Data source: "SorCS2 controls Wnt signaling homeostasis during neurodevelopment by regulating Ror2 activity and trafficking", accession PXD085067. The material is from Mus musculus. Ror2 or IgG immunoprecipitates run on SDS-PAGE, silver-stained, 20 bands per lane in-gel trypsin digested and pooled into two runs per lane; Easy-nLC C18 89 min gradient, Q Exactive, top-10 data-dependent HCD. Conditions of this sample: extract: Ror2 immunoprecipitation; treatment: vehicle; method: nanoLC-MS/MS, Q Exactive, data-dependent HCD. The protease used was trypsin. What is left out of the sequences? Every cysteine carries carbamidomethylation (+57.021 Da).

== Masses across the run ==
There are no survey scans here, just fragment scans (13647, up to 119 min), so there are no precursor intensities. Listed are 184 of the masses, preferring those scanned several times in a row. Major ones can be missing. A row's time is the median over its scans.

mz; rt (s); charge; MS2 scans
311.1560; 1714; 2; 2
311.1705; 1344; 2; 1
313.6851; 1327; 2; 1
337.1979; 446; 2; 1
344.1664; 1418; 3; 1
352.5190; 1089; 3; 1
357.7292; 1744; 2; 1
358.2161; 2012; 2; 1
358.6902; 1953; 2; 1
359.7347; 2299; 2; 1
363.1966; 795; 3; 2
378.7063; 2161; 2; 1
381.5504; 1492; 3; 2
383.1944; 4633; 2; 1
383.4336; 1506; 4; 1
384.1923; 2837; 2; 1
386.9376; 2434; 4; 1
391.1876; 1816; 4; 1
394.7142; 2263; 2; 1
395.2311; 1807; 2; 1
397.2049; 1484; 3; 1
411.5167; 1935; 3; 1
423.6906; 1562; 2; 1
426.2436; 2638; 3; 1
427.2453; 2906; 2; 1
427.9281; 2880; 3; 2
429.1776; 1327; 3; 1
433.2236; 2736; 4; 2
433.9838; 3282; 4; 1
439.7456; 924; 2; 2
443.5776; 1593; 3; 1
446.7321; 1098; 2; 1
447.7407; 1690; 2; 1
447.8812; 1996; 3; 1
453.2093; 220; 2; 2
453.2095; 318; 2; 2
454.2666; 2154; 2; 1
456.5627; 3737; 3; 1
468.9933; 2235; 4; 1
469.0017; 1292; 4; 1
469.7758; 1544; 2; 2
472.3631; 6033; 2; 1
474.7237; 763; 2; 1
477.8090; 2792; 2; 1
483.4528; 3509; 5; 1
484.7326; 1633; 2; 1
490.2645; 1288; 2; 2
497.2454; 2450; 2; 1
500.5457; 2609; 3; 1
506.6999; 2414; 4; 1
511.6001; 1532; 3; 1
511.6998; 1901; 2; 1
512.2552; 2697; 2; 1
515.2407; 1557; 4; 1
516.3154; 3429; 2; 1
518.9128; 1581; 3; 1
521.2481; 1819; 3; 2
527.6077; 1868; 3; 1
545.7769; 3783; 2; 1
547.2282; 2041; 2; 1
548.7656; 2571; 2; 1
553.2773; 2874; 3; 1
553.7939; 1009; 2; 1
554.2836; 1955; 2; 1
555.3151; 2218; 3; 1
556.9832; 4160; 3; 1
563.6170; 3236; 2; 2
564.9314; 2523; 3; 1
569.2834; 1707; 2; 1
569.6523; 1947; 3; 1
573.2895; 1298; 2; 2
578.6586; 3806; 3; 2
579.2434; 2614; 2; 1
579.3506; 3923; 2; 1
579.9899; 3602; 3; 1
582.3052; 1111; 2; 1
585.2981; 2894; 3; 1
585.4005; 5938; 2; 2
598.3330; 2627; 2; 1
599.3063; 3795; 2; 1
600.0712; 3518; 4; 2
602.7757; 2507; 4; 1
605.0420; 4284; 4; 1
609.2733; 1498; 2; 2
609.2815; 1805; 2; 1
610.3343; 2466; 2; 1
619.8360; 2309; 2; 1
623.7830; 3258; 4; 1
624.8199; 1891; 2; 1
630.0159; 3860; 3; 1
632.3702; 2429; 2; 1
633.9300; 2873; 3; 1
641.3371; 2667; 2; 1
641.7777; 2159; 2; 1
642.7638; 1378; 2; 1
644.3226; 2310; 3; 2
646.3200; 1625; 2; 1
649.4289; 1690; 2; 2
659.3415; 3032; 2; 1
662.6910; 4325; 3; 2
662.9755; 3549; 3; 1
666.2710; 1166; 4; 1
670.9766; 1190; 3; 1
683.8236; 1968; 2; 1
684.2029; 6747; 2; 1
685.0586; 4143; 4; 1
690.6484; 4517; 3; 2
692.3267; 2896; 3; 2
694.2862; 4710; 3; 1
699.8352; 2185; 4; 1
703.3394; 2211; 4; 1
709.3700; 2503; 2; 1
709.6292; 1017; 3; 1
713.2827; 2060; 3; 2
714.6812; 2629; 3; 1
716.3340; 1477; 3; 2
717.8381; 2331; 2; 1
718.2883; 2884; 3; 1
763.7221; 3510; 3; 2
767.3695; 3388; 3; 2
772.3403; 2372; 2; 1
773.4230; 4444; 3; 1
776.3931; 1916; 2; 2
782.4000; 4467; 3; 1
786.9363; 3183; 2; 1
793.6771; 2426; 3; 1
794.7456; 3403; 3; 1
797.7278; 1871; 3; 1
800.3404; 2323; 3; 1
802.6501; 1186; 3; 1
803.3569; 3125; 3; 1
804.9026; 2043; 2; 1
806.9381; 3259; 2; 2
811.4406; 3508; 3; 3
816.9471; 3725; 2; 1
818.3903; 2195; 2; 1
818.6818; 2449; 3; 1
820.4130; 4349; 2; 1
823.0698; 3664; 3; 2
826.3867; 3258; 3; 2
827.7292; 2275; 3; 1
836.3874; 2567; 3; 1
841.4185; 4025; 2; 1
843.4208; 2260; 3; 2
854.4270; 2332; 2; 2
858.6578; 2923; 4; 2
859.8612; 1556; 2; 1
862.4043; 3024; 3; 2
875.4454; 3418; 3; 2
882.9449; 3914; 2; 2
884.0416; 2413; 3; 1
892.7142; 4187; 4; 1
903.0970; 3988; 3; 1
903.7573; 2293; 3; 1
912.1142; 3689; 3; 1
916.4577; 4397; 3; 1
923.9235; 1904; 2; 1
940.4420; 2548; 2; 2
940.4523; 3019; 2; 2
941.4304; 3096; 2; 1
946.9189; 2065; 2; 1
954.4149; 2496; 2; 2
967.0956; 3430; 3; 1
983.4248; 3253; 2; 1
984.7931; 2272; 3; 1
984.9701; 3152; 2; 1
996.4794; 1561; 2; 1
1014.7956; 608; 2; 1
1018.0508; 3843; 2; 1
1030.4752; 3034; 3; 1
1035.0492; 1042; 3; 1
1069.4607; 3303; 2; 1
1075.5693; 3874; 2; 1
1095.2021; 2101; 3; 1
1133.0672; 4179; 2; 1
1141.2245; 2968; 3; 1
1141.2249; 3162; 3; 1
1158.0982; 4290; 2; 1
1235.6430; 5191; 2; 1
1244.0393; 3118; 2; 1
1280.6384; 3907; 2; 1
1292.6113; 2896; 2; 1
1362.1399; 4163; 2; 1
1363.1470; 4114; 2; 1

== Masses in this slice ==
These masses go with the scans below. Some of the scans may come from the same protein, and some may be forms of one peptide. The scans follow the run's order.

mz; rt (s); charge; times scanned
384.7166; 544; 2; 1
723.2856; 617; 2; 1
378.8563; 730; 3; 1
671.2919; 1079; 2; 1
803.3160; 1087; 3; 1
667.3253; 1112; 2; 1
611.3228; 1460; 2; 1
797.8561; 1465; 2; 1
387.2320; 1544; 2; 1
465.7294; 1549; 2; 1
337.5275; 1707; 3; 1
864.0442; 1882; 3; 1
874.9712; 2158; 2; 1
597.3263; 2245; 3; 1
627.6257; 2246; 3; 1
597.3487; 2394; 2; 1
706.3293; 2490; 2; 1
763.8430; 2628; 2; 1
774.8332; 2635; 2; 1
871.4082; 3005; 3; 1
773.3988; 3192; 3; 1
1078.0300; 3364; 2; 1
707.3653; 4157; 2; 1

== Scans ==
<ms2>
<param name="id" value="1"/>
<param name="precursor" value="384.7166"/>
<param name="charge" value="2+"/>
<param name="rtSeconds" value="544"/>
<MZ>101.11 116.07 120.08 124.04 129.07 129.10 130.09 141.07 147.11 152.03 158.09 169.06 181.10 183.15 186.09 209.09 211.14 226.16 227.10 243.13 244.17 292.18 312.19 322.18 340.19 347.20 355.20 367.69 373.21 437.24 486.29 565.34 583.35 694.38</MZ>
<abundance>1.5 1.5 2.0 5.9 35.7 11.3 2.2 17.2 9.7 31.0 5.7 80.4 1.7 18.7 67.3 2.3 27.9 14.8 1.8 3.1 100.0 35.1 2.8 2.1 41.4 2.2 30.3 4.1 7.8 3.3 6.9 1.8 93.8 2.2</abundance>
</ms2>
Fragment annotation: K immonium at 101.11, y1-H2O at 129.10, y1-NH3 at 130.09, y1 at 147.11, a2 at 158.09, b2-NH3 at 169.06, internal PL-CO at 183.15, b2 at 186.09, internal EP-H2O at 209.09, internal PL at 211.14, y2-H2O at 226.16, internal EP at 227.10, internal LE at 243.13, y2 at 244.17, y5++ at 292.18, internal PLE-H2O at 322.18, internal PLE at 340.19, y6-H2O++ at 347.20, y3-H2O at 355.20, y3 at 373.21, internal PLEP at 437.24, y4 at 486.29, y5-H2O at 565.34, y5 at 583.35, y6-NH3 at 694.38
Candidates, best first:
#1 GQPLEPK	99%

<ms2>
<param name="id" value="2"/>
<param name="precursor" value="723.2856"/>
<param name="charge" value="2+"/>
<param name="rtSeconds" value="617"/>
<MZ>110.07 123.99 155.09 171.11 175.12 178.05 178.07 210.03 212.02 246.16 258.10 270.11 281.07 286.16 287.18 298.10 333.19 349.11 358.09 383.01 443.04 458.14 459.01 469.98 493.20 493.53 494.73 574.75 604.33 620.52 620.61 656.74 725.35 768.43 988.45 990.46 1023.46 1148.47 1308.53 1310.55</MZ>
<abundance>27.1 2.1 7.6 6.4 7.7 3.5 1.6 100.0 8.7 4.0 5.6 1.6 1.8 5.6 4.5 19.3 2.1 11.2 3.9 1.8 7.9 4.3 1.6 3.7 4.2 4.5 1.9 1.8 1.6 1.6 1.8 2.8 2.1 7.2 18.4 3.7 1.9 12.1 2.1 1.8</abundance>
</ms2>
Fragment annotation: H immonium at 110.07, y1 at 175.12, y2 at 246.16, a2 at 270.11, b2 at 298.10, y3 at 333.19, b3 at 458.14, y9++ at 494.73, y10++ at 574.75, y9 at 988.45, y10 at 1148.47, y11 at 1308.53
Candidates, best first:
#1 HCCPGGFHCSAR	90%

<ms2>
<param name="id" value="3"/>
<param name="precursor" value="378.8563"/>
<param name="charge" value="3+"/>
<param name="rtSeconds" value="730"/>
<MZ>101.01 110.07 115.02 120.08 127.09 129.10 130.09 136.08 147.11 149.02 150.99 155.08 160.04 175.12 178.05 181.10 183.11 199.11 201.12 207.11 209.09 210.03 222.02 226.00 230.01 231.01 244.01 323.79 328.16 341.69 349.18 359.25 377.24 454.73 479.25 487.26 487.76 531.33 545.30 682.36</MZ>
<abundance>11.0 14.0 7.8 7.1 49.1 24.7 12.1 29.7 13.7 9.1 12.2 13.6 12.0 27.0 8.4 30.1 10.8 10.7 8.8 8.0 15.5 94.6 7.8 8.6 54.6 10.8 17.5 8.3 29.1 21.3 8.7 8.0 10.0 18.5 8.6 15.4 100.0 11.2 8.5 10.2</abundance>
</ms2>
Fragment annotation: H immonium at 110.07, y1 at 175.12, a2 at 199.11, b2-H2O at 209.09, y5++ at 341.69, y7++ at 454.73, y4 at 545.30, y5 at 682.36
Candidates, best first:
#1 EPPEHELQR	99%

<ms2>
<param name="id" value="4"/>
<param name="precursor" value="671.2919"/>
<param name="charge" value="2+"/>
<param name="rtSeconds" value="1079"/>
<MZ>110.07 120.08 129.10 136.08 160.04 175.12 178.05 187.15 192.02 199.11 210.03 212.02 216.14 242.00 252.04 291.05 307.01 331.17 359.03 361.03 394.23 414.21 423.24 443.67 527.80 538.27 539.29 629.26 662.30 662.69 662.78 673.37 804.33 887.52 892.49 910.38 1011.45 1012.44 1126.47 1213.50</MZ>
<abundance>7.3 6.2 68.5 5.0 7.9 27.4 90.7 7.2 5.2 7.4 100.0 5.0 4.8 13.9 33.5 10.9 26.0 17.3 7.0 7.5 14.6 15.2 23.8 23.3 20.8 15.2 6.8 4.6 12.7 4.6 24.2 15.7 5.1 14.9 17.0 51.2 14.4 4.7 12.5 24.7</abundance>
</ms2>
Fragment annotation: F immonium at 120.08, y1 at 175.12, b2-NH3 at 199.11, b2 at 216.14, b3 at 331.17, b4-H2O at 414.21, y3 at 423.24, y4 at 538.27, precursor-H2O++ at 662.30, precursor-NH3++ at 662.78, b7 at 804.33, y7 at 910.38, y8 at 1011.45, y9 at 1126.47, y10 at 1213.50
Candidates, best first:
#1 KSDTPCDDFTR	99%

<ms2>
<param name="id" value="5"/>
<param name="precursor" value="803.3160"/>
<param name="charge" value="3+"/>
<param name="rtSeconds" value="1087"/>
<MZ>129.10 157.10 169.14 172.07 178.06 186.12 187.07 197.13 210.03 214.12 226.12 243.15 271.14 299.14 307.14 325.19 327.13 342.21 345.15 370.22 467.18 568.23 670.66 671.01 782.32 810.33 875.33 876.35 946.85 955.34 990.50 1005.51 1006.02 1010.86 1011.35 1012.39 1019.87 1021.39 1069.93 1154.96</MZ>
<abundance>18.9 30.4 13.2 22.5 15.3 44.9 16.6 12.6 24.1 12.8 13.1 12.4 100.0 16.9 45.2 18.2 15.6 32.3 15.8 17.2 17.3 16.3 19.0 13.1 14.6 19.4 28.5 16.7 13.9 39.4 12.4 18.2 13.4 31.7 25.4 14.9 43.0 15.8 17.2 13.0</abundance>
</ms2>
Fragment annotation: a2 at 129.10, b2 at 157.10, internal GN at 172.07, internal NV-CO at 186.12, internal GE at 187.07, internal NV at 214.12, a3 at 243.15, b3 at 271.14, y2 at 307.14, y6 at 810.33, y14++ at 875.33, y15++ at 955.34, y16-H2O++ at 1010.86, y16-NH3++ at 1011.35, y16++ at 1019.87
Candidates, best first:
#1 VGNVECGEGHFCHDNQTCCK	90%

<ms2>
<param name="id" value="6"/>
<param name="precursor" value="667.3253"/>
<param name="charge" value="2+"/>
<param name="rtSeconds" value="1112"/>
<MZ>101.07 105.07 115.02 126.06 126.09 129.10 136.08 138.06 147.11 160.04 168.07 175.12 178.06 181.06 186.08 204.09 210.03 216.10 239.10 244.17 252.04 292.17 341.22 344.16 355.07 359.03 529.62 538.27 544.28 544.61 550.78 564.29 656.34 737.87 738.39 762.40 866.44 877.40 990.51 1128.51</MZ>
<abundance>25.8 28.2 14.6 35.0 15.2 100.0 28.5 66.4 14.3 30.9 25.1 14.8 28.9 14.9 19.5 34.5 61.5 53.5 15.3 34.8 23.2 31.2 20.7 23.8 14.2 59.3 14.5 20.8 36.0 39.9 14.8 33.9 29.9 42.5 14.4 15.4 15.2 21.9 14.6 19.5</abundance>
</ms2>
Fragment annotation: Q immonium at 101.07, y1-H2O at 129.10, y1 at 147.11, b2 at 216.10, y2 at 244.17, b3 at 344.16, y5-NH3 at 544.28, y8 at 877.40
Candidates, best first:
#1 SQQLDSNVAM(ox)PK	90%

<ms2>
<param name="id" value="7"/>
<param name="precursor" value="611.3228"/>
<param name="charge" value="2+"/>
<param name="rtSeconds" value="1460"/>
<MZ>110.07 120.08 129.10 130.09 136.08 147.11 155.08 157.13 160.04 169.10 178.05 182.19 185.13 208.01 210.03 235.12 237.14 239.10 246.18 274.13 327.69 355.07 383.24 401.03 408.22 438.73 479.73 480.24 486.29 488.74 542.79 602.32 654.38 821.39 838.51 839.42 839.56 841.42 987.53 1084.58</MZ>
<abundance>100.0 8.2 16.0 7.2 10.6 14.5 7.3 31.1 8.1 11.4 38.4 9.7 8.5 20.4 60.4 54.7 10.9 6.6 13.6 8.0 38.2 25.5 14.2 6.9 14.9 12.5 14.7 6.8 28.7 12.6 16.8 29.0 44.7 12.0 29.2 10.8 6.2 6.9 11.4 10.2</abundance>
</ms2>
Fragment annotation: H immonium at 110.07, F immonium at 120.08, y1-H2O at 129.10, y1-NH3 at 130.09, y1 at 147.11, internal PG at 155.08, b2 at 235.12, internal VH at 237.14, y2 at 246.18, b3-H2O at 274.13, y3 at 383.24, b9-H2O++ at 479.73, b9++ at 488.74, y10++ at 542.79, precursor-H2O++ at 602.32, b8-H2O at 821.39, y9 at 987.53, y10 at 1084.58
Candidates, best first:
#1 HPGSFDVVHVK	99%

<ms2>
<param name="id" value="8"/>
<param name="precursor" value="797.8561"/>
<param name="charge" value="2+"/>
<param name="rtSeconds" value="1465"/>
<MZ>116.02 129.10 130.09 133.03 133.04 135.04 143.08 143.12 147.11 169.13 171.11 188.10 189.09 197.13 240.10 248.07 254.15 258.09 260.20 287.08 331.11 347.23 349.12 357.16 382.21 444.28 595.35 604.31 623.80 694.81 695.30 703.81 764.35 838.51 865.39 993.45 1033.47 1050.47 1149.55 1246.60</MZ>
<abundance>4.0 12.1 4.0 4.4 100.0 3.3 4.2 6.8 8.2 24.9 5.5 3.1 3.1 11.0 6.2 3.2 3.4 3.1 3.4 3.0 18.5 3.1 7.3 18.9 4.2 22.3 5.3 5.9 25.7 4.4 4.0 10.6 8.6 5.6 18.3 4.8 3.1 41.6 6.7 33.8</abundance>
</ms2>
Fragment annotation: y1-H2O at 129.10, y1-NH3 at 130.09, C(cam) immonium at 133.04, y1 at 147.11, internal PV-CO at 169.13, b2 at 189.09, internal PV at 197.13, internal SC at 248.07, internal PVG at 254.15, y2 at 260.20, b3-H2O at 331.11, y3 at 347.23, b3 at 349.12, internal CPV at 357.16, internal PVGQ at 382.21, y4 at 444.28, y5 at 604.31, y11++ at 623.80, y12-H2O++ at 694.81, y12-NH3++ at 695.30, y12++ at 703.81, y6 at 764.35, y7 at 865.39, y8 at 993.45, y9 at 1050.47, y10 at 1149.55, y11 at 1246.60
Candidates, best first:
#1 TSCPVGQTCCPSLK	99%

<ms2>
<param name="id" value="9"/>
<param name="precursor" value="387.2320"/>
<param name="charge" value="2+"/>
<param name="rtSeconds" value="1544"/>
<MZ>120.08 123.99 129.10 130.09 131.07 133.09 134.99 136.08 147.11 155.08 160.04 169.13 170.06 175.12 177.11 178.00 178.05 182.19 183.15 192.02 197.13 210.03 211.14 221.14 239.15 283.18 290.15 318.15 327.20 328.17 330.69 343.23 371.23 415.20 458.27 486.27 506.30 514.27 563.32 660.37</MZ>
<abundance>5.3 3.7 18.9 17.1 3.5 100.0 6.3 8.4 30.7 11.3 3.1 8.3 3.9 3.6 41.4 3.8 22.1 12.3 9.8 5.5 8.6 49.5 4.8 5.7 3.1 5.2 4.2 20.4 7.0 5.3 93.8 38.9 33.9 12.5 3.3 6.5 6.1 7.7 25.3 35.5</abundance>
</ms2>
Fragment annotation: y1-H2O at 129.10, y1-NH3 at 130.09, Y immonium at 136.08, y1 at 147.11, a2 at 183.15, b2 at 211.14, internal PGY at 318.15, y6++ at 330.69, y3 at 343.23, internal PGYP at 415.20, y4 at 506.30, internal PGYPV at 514.27, y5 at 563.32, y6 at 660.37
Candidates, best first:
#1 LPGYPVK	99%

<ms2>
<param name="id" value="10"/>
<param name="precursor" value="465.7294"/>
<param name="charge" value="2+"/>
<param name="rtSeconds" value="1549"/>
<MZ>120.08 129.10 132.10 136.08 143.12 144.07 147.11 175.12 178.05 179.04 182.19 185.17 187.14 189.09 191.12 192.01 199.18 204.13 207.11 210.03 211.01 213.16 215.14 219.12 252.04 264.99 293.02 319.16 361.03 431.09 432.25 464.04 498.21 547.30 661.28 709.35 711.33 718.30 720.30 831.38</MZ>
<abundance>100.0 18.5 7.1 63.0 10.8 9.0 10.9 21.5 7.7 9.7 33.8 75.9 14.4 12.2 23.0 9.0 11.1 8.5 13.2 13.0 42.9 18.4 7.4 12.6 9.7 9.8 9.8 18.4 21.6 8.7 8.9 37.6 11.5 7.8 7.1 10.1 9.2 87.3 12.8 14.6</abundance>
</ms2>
Fragment annotation: Y immonium at 136.08, y1 at 175.12, a2 at 185.17, b2 at 213.16, y3 at 498.21, y4 at 661.28, y5 at 718.30, y6 at 831.38
Candidates, best first:
#1 VLGYYCR	99%

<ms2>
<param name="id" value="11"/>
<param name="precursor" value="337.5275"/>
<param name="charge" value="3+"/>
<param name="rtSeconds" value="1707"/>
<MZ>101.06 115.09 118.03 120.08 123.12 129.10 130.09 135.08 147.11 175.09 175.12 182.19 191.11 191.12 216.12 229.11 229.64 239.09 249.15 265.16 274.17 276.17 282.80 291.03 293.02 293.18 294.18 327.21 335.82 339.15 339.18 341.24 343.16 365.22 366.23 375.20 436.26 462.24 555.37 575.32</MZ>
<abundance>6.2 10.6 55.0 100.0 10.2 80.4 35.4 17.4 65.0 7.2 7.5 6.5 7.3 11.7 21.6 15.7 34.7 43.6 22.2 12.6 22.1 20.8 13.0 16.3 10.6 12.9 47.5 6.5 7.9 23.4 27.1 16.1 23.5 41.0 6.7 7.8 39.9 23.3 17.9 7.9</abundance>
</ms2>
Fragment annotation: F immonium at 120.08, y1-H2O at 129.10, y1-NH3 at 130.09, y1 at 147.11, b2 at 276.17, y2 at 294.18, y3 at 365.22, y4 at 436.26, b4 at 462.24, b5 at 575.32
Candidates, best first:
#1 FKGEIAAFK	99%

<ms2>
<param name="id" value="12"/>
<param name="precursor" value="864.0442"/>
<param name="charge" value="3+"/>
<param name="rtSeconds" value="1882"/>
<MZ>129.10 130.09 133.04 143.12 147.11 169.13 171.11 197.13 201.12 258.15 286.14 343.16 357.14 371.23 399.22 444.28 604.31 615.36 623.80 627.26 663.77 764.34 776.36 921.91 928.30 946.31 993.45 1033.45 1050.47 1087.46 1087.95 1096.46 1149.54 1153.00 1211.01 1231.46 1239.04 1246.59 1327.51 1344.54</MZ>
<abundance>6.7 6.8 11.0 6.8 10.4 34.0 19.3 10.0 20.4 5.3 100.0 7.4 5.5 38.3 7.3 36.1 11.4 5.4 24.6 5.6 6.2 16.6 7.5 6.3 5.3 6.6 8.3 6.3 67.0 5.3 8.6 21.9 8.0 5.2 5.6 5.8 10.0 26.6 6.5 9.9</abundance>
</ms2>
Compared with scan 8, this peptide measures about 995.41 Da heavier. Shared peaks include scan 8's y4, y5, y6, y8, y9, y10, y11 and y11++. Shifted by that mass: scan 8's b3 to 1344.54 (b12 here).
Fragment annotation: y1-H2O at 129.10, y1-NH3 at 130.09, C(cam) immonium at 133.04, a2 at 143.12, y1 at 147.11, internal PV-CO at 169.13, b2 at 171.11, internal PV at 197.13, internal SL at 201.12, a3 at 258.15, b3 at 286.14, internal GDIG at 343.16, a4 at 371.23, b4 at 399.22, y4 at 444.28, y5 at 604.31, y11++ at 623.80, b12-H2O++ at 663.77, y6 at 764.34, y16-NH3++ at 921.91, y8 at 993.45, y9-NH3 at 1033.45, y9 at 1050.47, y19-H2O++ at 1087.46, y19-NH3++ at 1087.95, y19++ at 1096.46, y10 at 1149.54, y20++ at 1153.00, y11 at 1246.59, b12-NH3 at 1327.51, b12 at 1344.54
Candidates, best first:
#1 IGDIGCDQHTSCPVGQTCCPSLK	99%

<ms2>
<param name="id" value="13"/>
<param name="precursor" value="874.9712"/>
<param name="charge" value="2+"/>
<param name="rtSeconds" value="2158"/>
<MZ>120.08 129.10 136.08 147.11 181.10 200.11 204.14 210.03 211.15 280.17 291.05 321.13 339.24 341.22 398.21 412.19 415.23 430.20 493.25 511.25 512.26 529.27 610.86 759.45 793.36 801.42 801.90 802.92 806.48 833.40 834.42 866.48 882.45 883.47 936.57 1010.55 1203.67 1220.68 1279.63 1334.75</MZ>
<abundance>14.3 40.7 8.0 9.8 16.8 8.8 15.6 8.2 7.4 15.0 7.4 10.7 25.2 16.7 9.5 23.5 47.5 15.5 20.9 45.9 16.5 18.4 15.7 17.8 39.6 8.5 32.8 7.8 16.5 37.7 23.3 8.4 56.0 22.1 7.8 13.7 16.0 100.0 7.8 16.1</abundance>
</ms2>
Fragment annotation: y1-H2O at 129.10, y1 at 147.11, y2 at 204.14, internal PI at 211.15, internal PIK at 339.24, y4-NH3 at 398.21, b5-H2O at 412.19, y4 at 415.23, b5 at 430.20, b6-H2O at 511.25, b16++ at 801.90, y8 at 882.45, y9 at 1010.55, y11-NH3 at 1203.67, y11 at 1220.68
Candidates, best first:
#1 SGSPTVPIKPPCIPNGK	90%

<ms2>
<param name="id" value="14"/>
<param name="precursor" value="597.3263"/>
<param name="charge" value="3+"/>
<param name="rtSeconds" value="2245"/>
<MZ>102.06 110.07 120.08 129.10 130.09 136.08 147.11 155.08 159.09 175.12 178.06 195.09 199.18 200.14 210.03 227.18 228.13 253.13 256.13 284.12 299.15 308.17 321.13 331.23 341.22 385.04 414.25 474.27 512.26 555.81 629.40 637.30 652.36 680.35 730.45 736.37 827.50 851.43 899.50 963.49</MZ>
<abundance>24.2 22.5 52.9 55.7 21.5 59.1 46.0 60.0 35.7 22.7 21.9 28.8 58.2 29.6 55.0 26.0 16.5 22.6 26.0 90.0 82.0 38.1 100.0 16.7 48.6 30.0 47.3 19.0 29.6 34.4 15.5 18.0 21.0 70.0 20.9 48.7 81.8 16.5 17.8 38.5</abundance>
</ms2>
Fragment annotation: E immonium at 102.06, H immonium at 110.07, F immonium at 120.08, y1-H2O at 129.10, y1-NH3 at 130.09, y1 at 147.11, b2 at 195.09, internal PGE at 284.12, b3 at 308.17, y3 at 331.23, y8++ at 414.25, b5 at 512.26, y11++ at 555.81, y6 at 629.40, a7 at 652.36, b7 at 680.35, y7 at 730.45, y8 at 827.50
Candidates, best first:
#1 GHLFGPAPGEPTQAVAIK	99%

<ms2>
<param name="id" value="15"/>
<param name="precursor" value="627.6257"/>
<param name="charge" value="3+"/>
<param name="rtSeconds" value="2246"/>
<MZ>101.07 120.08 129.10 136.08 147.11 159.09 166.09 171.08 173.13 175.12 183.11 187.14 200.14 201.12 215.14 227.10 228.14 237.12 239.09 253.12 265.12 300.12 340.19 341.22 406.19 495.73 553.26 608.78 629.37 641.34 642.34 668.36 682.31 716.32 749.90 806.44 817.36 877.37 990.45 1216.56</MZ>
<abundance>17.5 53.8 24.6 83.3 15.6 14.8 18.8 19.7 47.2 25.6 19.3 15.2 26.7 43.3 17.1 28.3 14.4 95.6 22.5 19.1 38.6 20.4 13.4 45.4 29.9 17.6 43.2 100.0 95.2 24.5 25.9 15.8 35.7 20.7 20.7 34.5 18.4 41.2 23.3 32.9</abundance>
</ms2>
Fragment annotation: F immonium at 120.08, Y immonium at 136.08, a2 at 173.13, y1 at 175.12, b2-H2O at 183.11, b2 at 201.12, internal LGG at 228.14, internal PEL at 340.19, y9++ at 495.73, y11++ at 608.78, y12++ at 682.31, y8 at 877.37, y9 at 990.45, y11 at 1216.56
Candidates, best first:
#1 LSSTEFPELGGGHAYCR	90%

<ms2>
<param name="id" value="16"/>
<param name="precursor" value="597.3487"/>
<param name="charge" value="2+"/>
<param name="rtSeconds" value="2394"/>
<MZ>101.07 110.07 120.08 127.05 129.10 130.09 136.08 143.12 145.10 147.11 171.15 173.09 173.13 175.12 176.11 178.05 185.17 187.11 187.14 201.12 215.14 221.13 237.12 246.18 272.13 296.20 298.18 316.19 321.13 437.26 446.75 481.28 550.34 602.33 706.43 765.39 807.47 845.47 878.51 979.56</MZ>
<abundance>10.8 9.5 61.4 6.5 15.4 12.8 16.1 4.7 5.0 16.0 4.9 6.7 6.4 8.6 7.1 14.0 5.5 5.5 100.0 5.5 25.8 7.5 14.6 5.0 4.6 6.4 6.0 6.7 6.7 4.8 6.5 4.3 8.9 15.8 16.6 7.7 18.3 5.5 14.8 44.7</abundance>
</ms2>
Fragment annotation: Y immonium at 136.08, internal TA-CO at 145.10, internal TA at 173.09, y1 at 175.12, a2 at 187.14, b2 at 215.14, b3-H2O at 298.18, b3 at 316.19, y3 at 437.26, y9-H2O++ at 481.28, y4 at 550.34, y6 at 706.43, y7 at 807.47, y8 at 878.51, y9 at 979.56
Candidates, best first:
#1 TITATGVLYVR	99%

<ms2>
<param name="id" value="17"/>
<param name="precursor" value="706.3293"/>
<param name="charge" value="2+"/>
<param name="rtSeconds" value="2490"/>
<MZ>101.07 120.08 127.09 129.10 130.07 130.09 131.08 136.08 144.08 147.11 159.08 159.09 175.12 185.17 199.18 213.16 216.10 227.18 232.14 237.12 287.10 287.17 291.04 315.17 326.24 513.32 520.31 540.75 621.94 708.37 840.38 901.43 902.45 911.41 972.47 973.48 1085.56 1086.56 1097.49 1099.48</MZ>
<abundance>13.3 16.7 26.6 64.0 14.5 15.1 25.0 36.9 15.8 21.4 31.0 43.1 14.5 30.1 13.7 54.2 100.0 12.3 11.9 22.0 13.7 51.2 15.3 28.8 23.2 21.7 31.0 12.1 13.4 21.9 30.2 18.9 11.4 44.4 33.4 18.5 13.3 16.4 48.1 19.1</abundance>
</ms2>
Fragment annotation: y1-H2O at 129.10, y1-NH3 at 130.09, a2 at 131.08, Y immonium at 136.08, y1 at 147.11, b2 at 159.08, W immonium at 159.09, b3 at 216.10, a4 at 287.17, b4 at 315.17, y4 at 520.31, y6 at 840.38, y7 at 911.41, y8 at 1097.49
Candidates, best first:
#1 SAGVWACCPYLK	99%

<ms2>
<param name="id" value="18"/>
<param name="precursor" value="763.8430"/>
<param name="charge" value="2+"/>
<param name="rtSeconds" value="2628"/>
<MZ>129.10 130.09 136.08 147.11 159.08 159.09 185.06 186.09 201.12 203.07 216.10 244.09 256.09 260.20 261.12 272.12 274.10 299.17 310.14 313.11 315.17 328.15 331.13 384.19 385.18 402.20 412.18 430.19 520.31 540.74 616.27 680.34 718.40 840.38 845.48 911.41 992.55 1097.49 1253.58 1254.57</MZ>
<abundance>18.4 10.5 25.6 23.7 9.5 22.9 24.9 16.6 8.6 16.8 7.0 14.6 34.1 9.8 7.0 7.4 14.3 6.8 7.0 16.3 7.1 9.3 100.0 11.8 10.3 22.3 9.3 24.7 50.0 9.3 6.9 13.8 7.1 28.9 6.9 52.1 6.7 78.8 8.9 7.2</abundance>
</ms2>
Against scan 17, the neutral mass is about 115.03 Da heavier. The peaks in common include scan 17's y1, y4, y6, y7 and y8. Moved by the same mass: that scan's b2 to 274.10 (b3 here), b3 to 331.13 (b4 here), b4 to 430.19 (b5 here).
Fragment annotation: y1-H2O at 129.10, y1-NH3 at 130.09, Y immonium at 136.08, y1 at 147.11, internal SA at 159.08, W immonium at 159.09, b2-H2O at 185.06, b2 at 203.07, internal SAG at 216.10, b3-H2O at 256.09, y2 at 260.20, internal PY at 261.12, b3 at 274.10, b4-H2O at 313.11, internal SAGV at 315.17, b4 at 331.13, a5 at 402.20, b5-H2O at 412.18, b5 at 430.19, y4 at 520.31, y8-NH3++ at 540.74, b6 at 616.27, y5 at 680.34, y6 at 840.38, y7 at 911.41, y8 at 1097.49, y10 at 1253.58
Candidates, best first:
#1 DSAGVWACCPYLK	99%

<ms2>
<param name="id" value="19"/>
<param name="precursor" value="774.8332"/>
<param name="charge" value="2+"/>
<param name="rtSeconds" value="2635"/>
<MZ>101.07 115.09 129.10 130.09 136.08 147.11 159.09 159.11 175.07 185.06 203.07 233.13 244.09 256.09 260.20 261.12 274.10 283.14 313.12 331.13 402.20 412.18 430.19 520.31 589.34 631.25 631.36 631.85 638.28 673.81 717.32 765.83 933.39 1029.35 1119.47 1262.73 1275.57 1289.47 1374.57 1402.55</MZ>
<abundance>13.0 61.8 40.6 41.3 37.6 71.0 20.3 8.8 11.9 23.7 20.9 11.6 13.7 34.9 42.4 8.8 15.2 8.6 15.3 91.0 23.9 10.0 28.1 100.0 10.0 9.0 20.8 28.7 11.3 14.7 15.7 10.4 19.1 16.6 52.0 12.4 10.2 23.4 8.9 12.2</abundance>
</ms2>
Fragment annotation: none
Candidates, best first: unidentified

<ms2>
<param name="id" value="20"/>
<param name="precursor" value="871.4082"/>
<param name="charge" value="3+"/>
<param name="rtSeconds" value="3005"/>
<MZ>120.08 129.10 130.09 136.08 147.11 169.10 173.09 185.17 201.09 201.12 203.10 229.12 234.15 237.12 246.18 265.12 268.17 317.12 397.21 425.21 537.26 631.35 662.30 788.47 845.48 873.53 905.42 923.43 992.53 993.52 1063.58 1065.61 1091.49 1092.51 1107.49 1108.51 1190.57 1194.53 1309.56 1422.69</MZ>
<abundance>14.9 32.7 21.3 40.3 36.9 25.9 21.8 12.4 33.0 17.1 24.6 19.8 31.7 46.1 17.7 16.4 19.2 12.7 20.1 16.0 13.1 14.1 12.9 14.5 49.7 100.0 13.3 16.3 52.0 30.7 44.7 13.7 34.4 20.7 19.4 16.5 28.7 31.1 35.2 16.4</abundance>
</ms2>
Fragment annotation: F immonium at 120.08, y1-H2O at 129.10, y1-NH3 at 130.09, Y immonium at 136.08, y1 at 147.11, a2 at 173.09, b2 at 201.09, internal PAV at 268.17, b10 at 1091.49, y9 at 1107.49, b11 at 1190.57, y10 at 1194.53, y11 at 1309.56
Candidates, best first:
#1 AEDNYKTTPAVLDSDGSYFLYN(deam)K	90%

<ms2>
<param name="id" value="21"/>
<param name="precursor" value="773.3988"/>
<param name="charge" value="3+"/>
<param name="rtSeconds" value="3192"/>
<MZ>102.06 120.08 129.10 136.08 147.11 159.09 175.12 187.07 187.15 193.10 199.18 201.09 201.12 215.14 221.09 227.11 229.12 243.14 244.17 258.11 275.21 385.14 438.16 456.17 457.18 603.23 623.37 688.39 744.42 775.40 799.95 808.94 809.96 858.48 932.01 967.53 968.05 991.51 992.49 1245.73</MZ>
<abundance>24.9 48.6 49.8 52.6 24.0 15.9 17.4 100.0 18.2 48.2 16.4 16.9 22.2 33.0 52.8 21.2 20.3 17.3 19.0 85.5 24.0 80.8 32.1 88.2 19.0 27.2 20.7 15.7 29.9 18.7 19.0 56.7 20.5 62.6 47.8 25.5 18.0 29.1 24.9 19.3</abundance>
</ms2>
Fragment annotation: E immonium at 102.06, F immonium at 120.08, y1-H2O at 129.10, y1 at 147.11, internal GE at 187.07, internal EA at 201.09, internal GEA at 258.11, y2 at 275.21, b4 at 385.14, b5-H2O at 438.16, b5 at 456.17, y13++ at 744.42, y14++ at 808.94, y15++ at 858.48, y16++ at 932.01, y17++ at 967.53
Candidates, best first:
#1 (pyro)-QSGEAFVELESEDDVKLALKK	90%

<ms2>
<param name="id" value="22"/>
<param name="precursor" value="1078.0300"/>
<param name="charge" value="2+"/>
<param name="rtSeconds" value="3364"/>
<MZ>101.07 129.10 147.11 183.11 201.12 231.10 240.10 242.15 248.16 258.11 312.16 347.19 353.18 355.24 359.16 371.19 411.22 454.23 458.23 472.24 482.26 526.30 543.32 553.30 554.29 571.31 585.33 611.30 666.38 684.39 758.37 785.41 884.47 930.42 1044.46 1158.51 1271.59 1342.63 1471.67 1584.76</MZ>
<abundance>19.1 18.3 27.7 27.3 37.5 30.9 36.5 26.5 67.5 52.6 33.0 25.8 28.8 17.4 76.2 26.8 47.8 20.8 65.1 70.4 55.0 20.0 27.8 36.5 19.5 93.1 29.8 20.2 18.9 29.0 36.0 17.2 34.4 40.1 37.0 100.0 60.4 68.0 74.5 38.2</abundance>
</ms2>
Fragment annotation: Q immonium at 101.07, y1-H2O at 129.10, y1 at 147.11, b2-H2O at 183.11, b2 at 201.12, internal TE at 231.10, internal EQ-H2O at 240.10, internal QL at 242.15, y2 at 248.16, internal EQ at 258.11, b3-H2O at 312.16, internal EQL-H2O at 353.18, internal TEQ at 359.16, internal EQL at 371.19, y3 at 411.22, b4 at 458.23, internal TEQL at 472.24, y4 at 482.26, a5 at 543.32, b5-H2O at 553.30, b5 at 571.31, y5 at 611.30, b6-H2O at 666.38, b6 at 684.39, y6 at 758.37, b8 at 884.47, y8 at 930.42, y9 at 1044.46, y10 at 1158.51, y11 at 1271.59, y12 at 1342.63, y13 at 1471.67, y14 at 1584.76
Candidates, best first:
#1 VTEQLIEAINNGDFEAYTK	99%

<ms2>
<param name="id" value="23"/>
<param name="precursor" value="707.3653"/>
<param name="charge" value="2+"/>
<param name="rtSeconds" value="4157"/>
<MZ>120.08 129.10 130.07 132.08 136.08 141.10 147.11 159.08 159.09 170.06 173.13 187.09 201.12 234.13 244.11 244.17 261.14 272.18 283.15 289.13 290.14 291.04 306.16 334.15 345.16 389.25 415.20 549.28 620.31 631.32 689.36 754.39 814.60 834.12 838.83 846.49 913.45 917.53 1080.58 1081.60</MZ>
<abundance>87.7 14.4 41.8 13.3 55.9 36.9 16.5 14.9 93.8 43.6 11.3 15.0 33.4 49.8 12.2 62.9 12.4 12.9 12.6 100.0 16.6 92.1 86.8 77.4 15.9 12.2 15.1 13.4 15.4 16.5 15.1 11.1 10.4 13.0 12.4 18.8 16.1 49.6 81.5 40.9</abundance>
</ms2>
Fragment annotation: F immonium at 120.08, y1-H2O at 129.10, Y immonium at 136.08, y1 at 147.11, W immonium at 159.09, a2 at 306.16, b2 at 334.15, internal LAC at 345.16, y3 at 389.25, y4 at 549.28, y5 at 620.31, y7 at 846.49, y8 at 917.53, y9 at 1080.58
Candidates, best first:
#1 WFYALLACLEK	99%

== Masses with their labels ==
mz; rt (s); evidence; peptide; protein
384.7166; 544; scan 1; GQPLEPK; -
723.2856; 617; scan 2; HCCPGGFHCSAR; Grn
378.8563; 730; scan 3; EPPEHELQR; rp9
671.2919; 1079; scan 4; KSDTPCDDFTR; Grn
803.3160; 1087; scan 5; VGNVECGEGHFCHDNQTCCK; Grn
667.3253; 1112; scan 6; SQQLDSNVAM(ox)PK; Gemin2
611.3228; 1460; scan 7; HPGSFDVVHVK; Rps4x
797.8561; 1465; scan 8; TSCPVGQTCCPSLK; Grn
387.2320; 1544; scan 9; LPGYPVK; Grn
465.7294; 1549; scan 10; VLGYYCR; Zcchc24
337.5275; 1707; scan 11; FKGEIAAFK; Cep55
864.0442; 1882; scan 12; IGDIGCDQHTSCPVGQTCCPSLK; Grn
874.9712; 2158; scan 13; SGSPTVPIKPPCIPNGK; Camk2d
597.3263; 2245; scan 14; GHLFGPAPGEPTQAVAIK; Ror2
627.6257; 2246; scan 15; LSSTEFPELGGGHAYCR; Ror2
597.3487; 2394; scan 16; TITATGVLYVR; Ror2
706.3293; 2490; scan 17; SAGVWACCPYLK; Grn
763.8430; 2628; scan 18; DSAGVWACCPYLK; Grn
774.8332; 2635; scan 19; unassigned; -
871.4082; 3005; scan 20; AEDNYKTTPAVLDSDGSYFLYN(deam)K; -
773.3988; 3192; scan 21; (pyro)-QSGEAFVELESEDDVKLALKK; Hnrnpf
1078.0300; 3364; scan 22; VTEQLIEAINNGDFEAYTK; Camk2d
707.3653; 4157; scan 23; WFYALLACLEK; Gemin2

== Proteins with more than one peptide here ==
- Scans 2, 4, 5, 8, 9, 12, 17 and 18: 8 peptides of Progranulin (Grn, P28798). These scans cover residues 272-278, 359-369, 437-459, 512-544 and 553-564 of its 589 residues.
- Scans 6 and 23: 2 peptides of Gem-associated protein 2 (Gemin2, Q9CQQ4). These scans cover residues 115-126 and 203-213 of its 269 residues.
- Scans 13 and 22: 2 peptides of Calcium/calmodulin-dependent protein kinase type II subunit delta (Camk2d, Q6PHZ2). These scans cover residues 353-371 and 470-486 of its 499 residues.
- Scans 14, 15 and 16: 3 peptides of Tyrosine-protein kinase transmembrane receptor ROR2 (Ror2, Q9Z138). These scans cover residues 143-153, 350-366 and 490-507 of its 944 residues.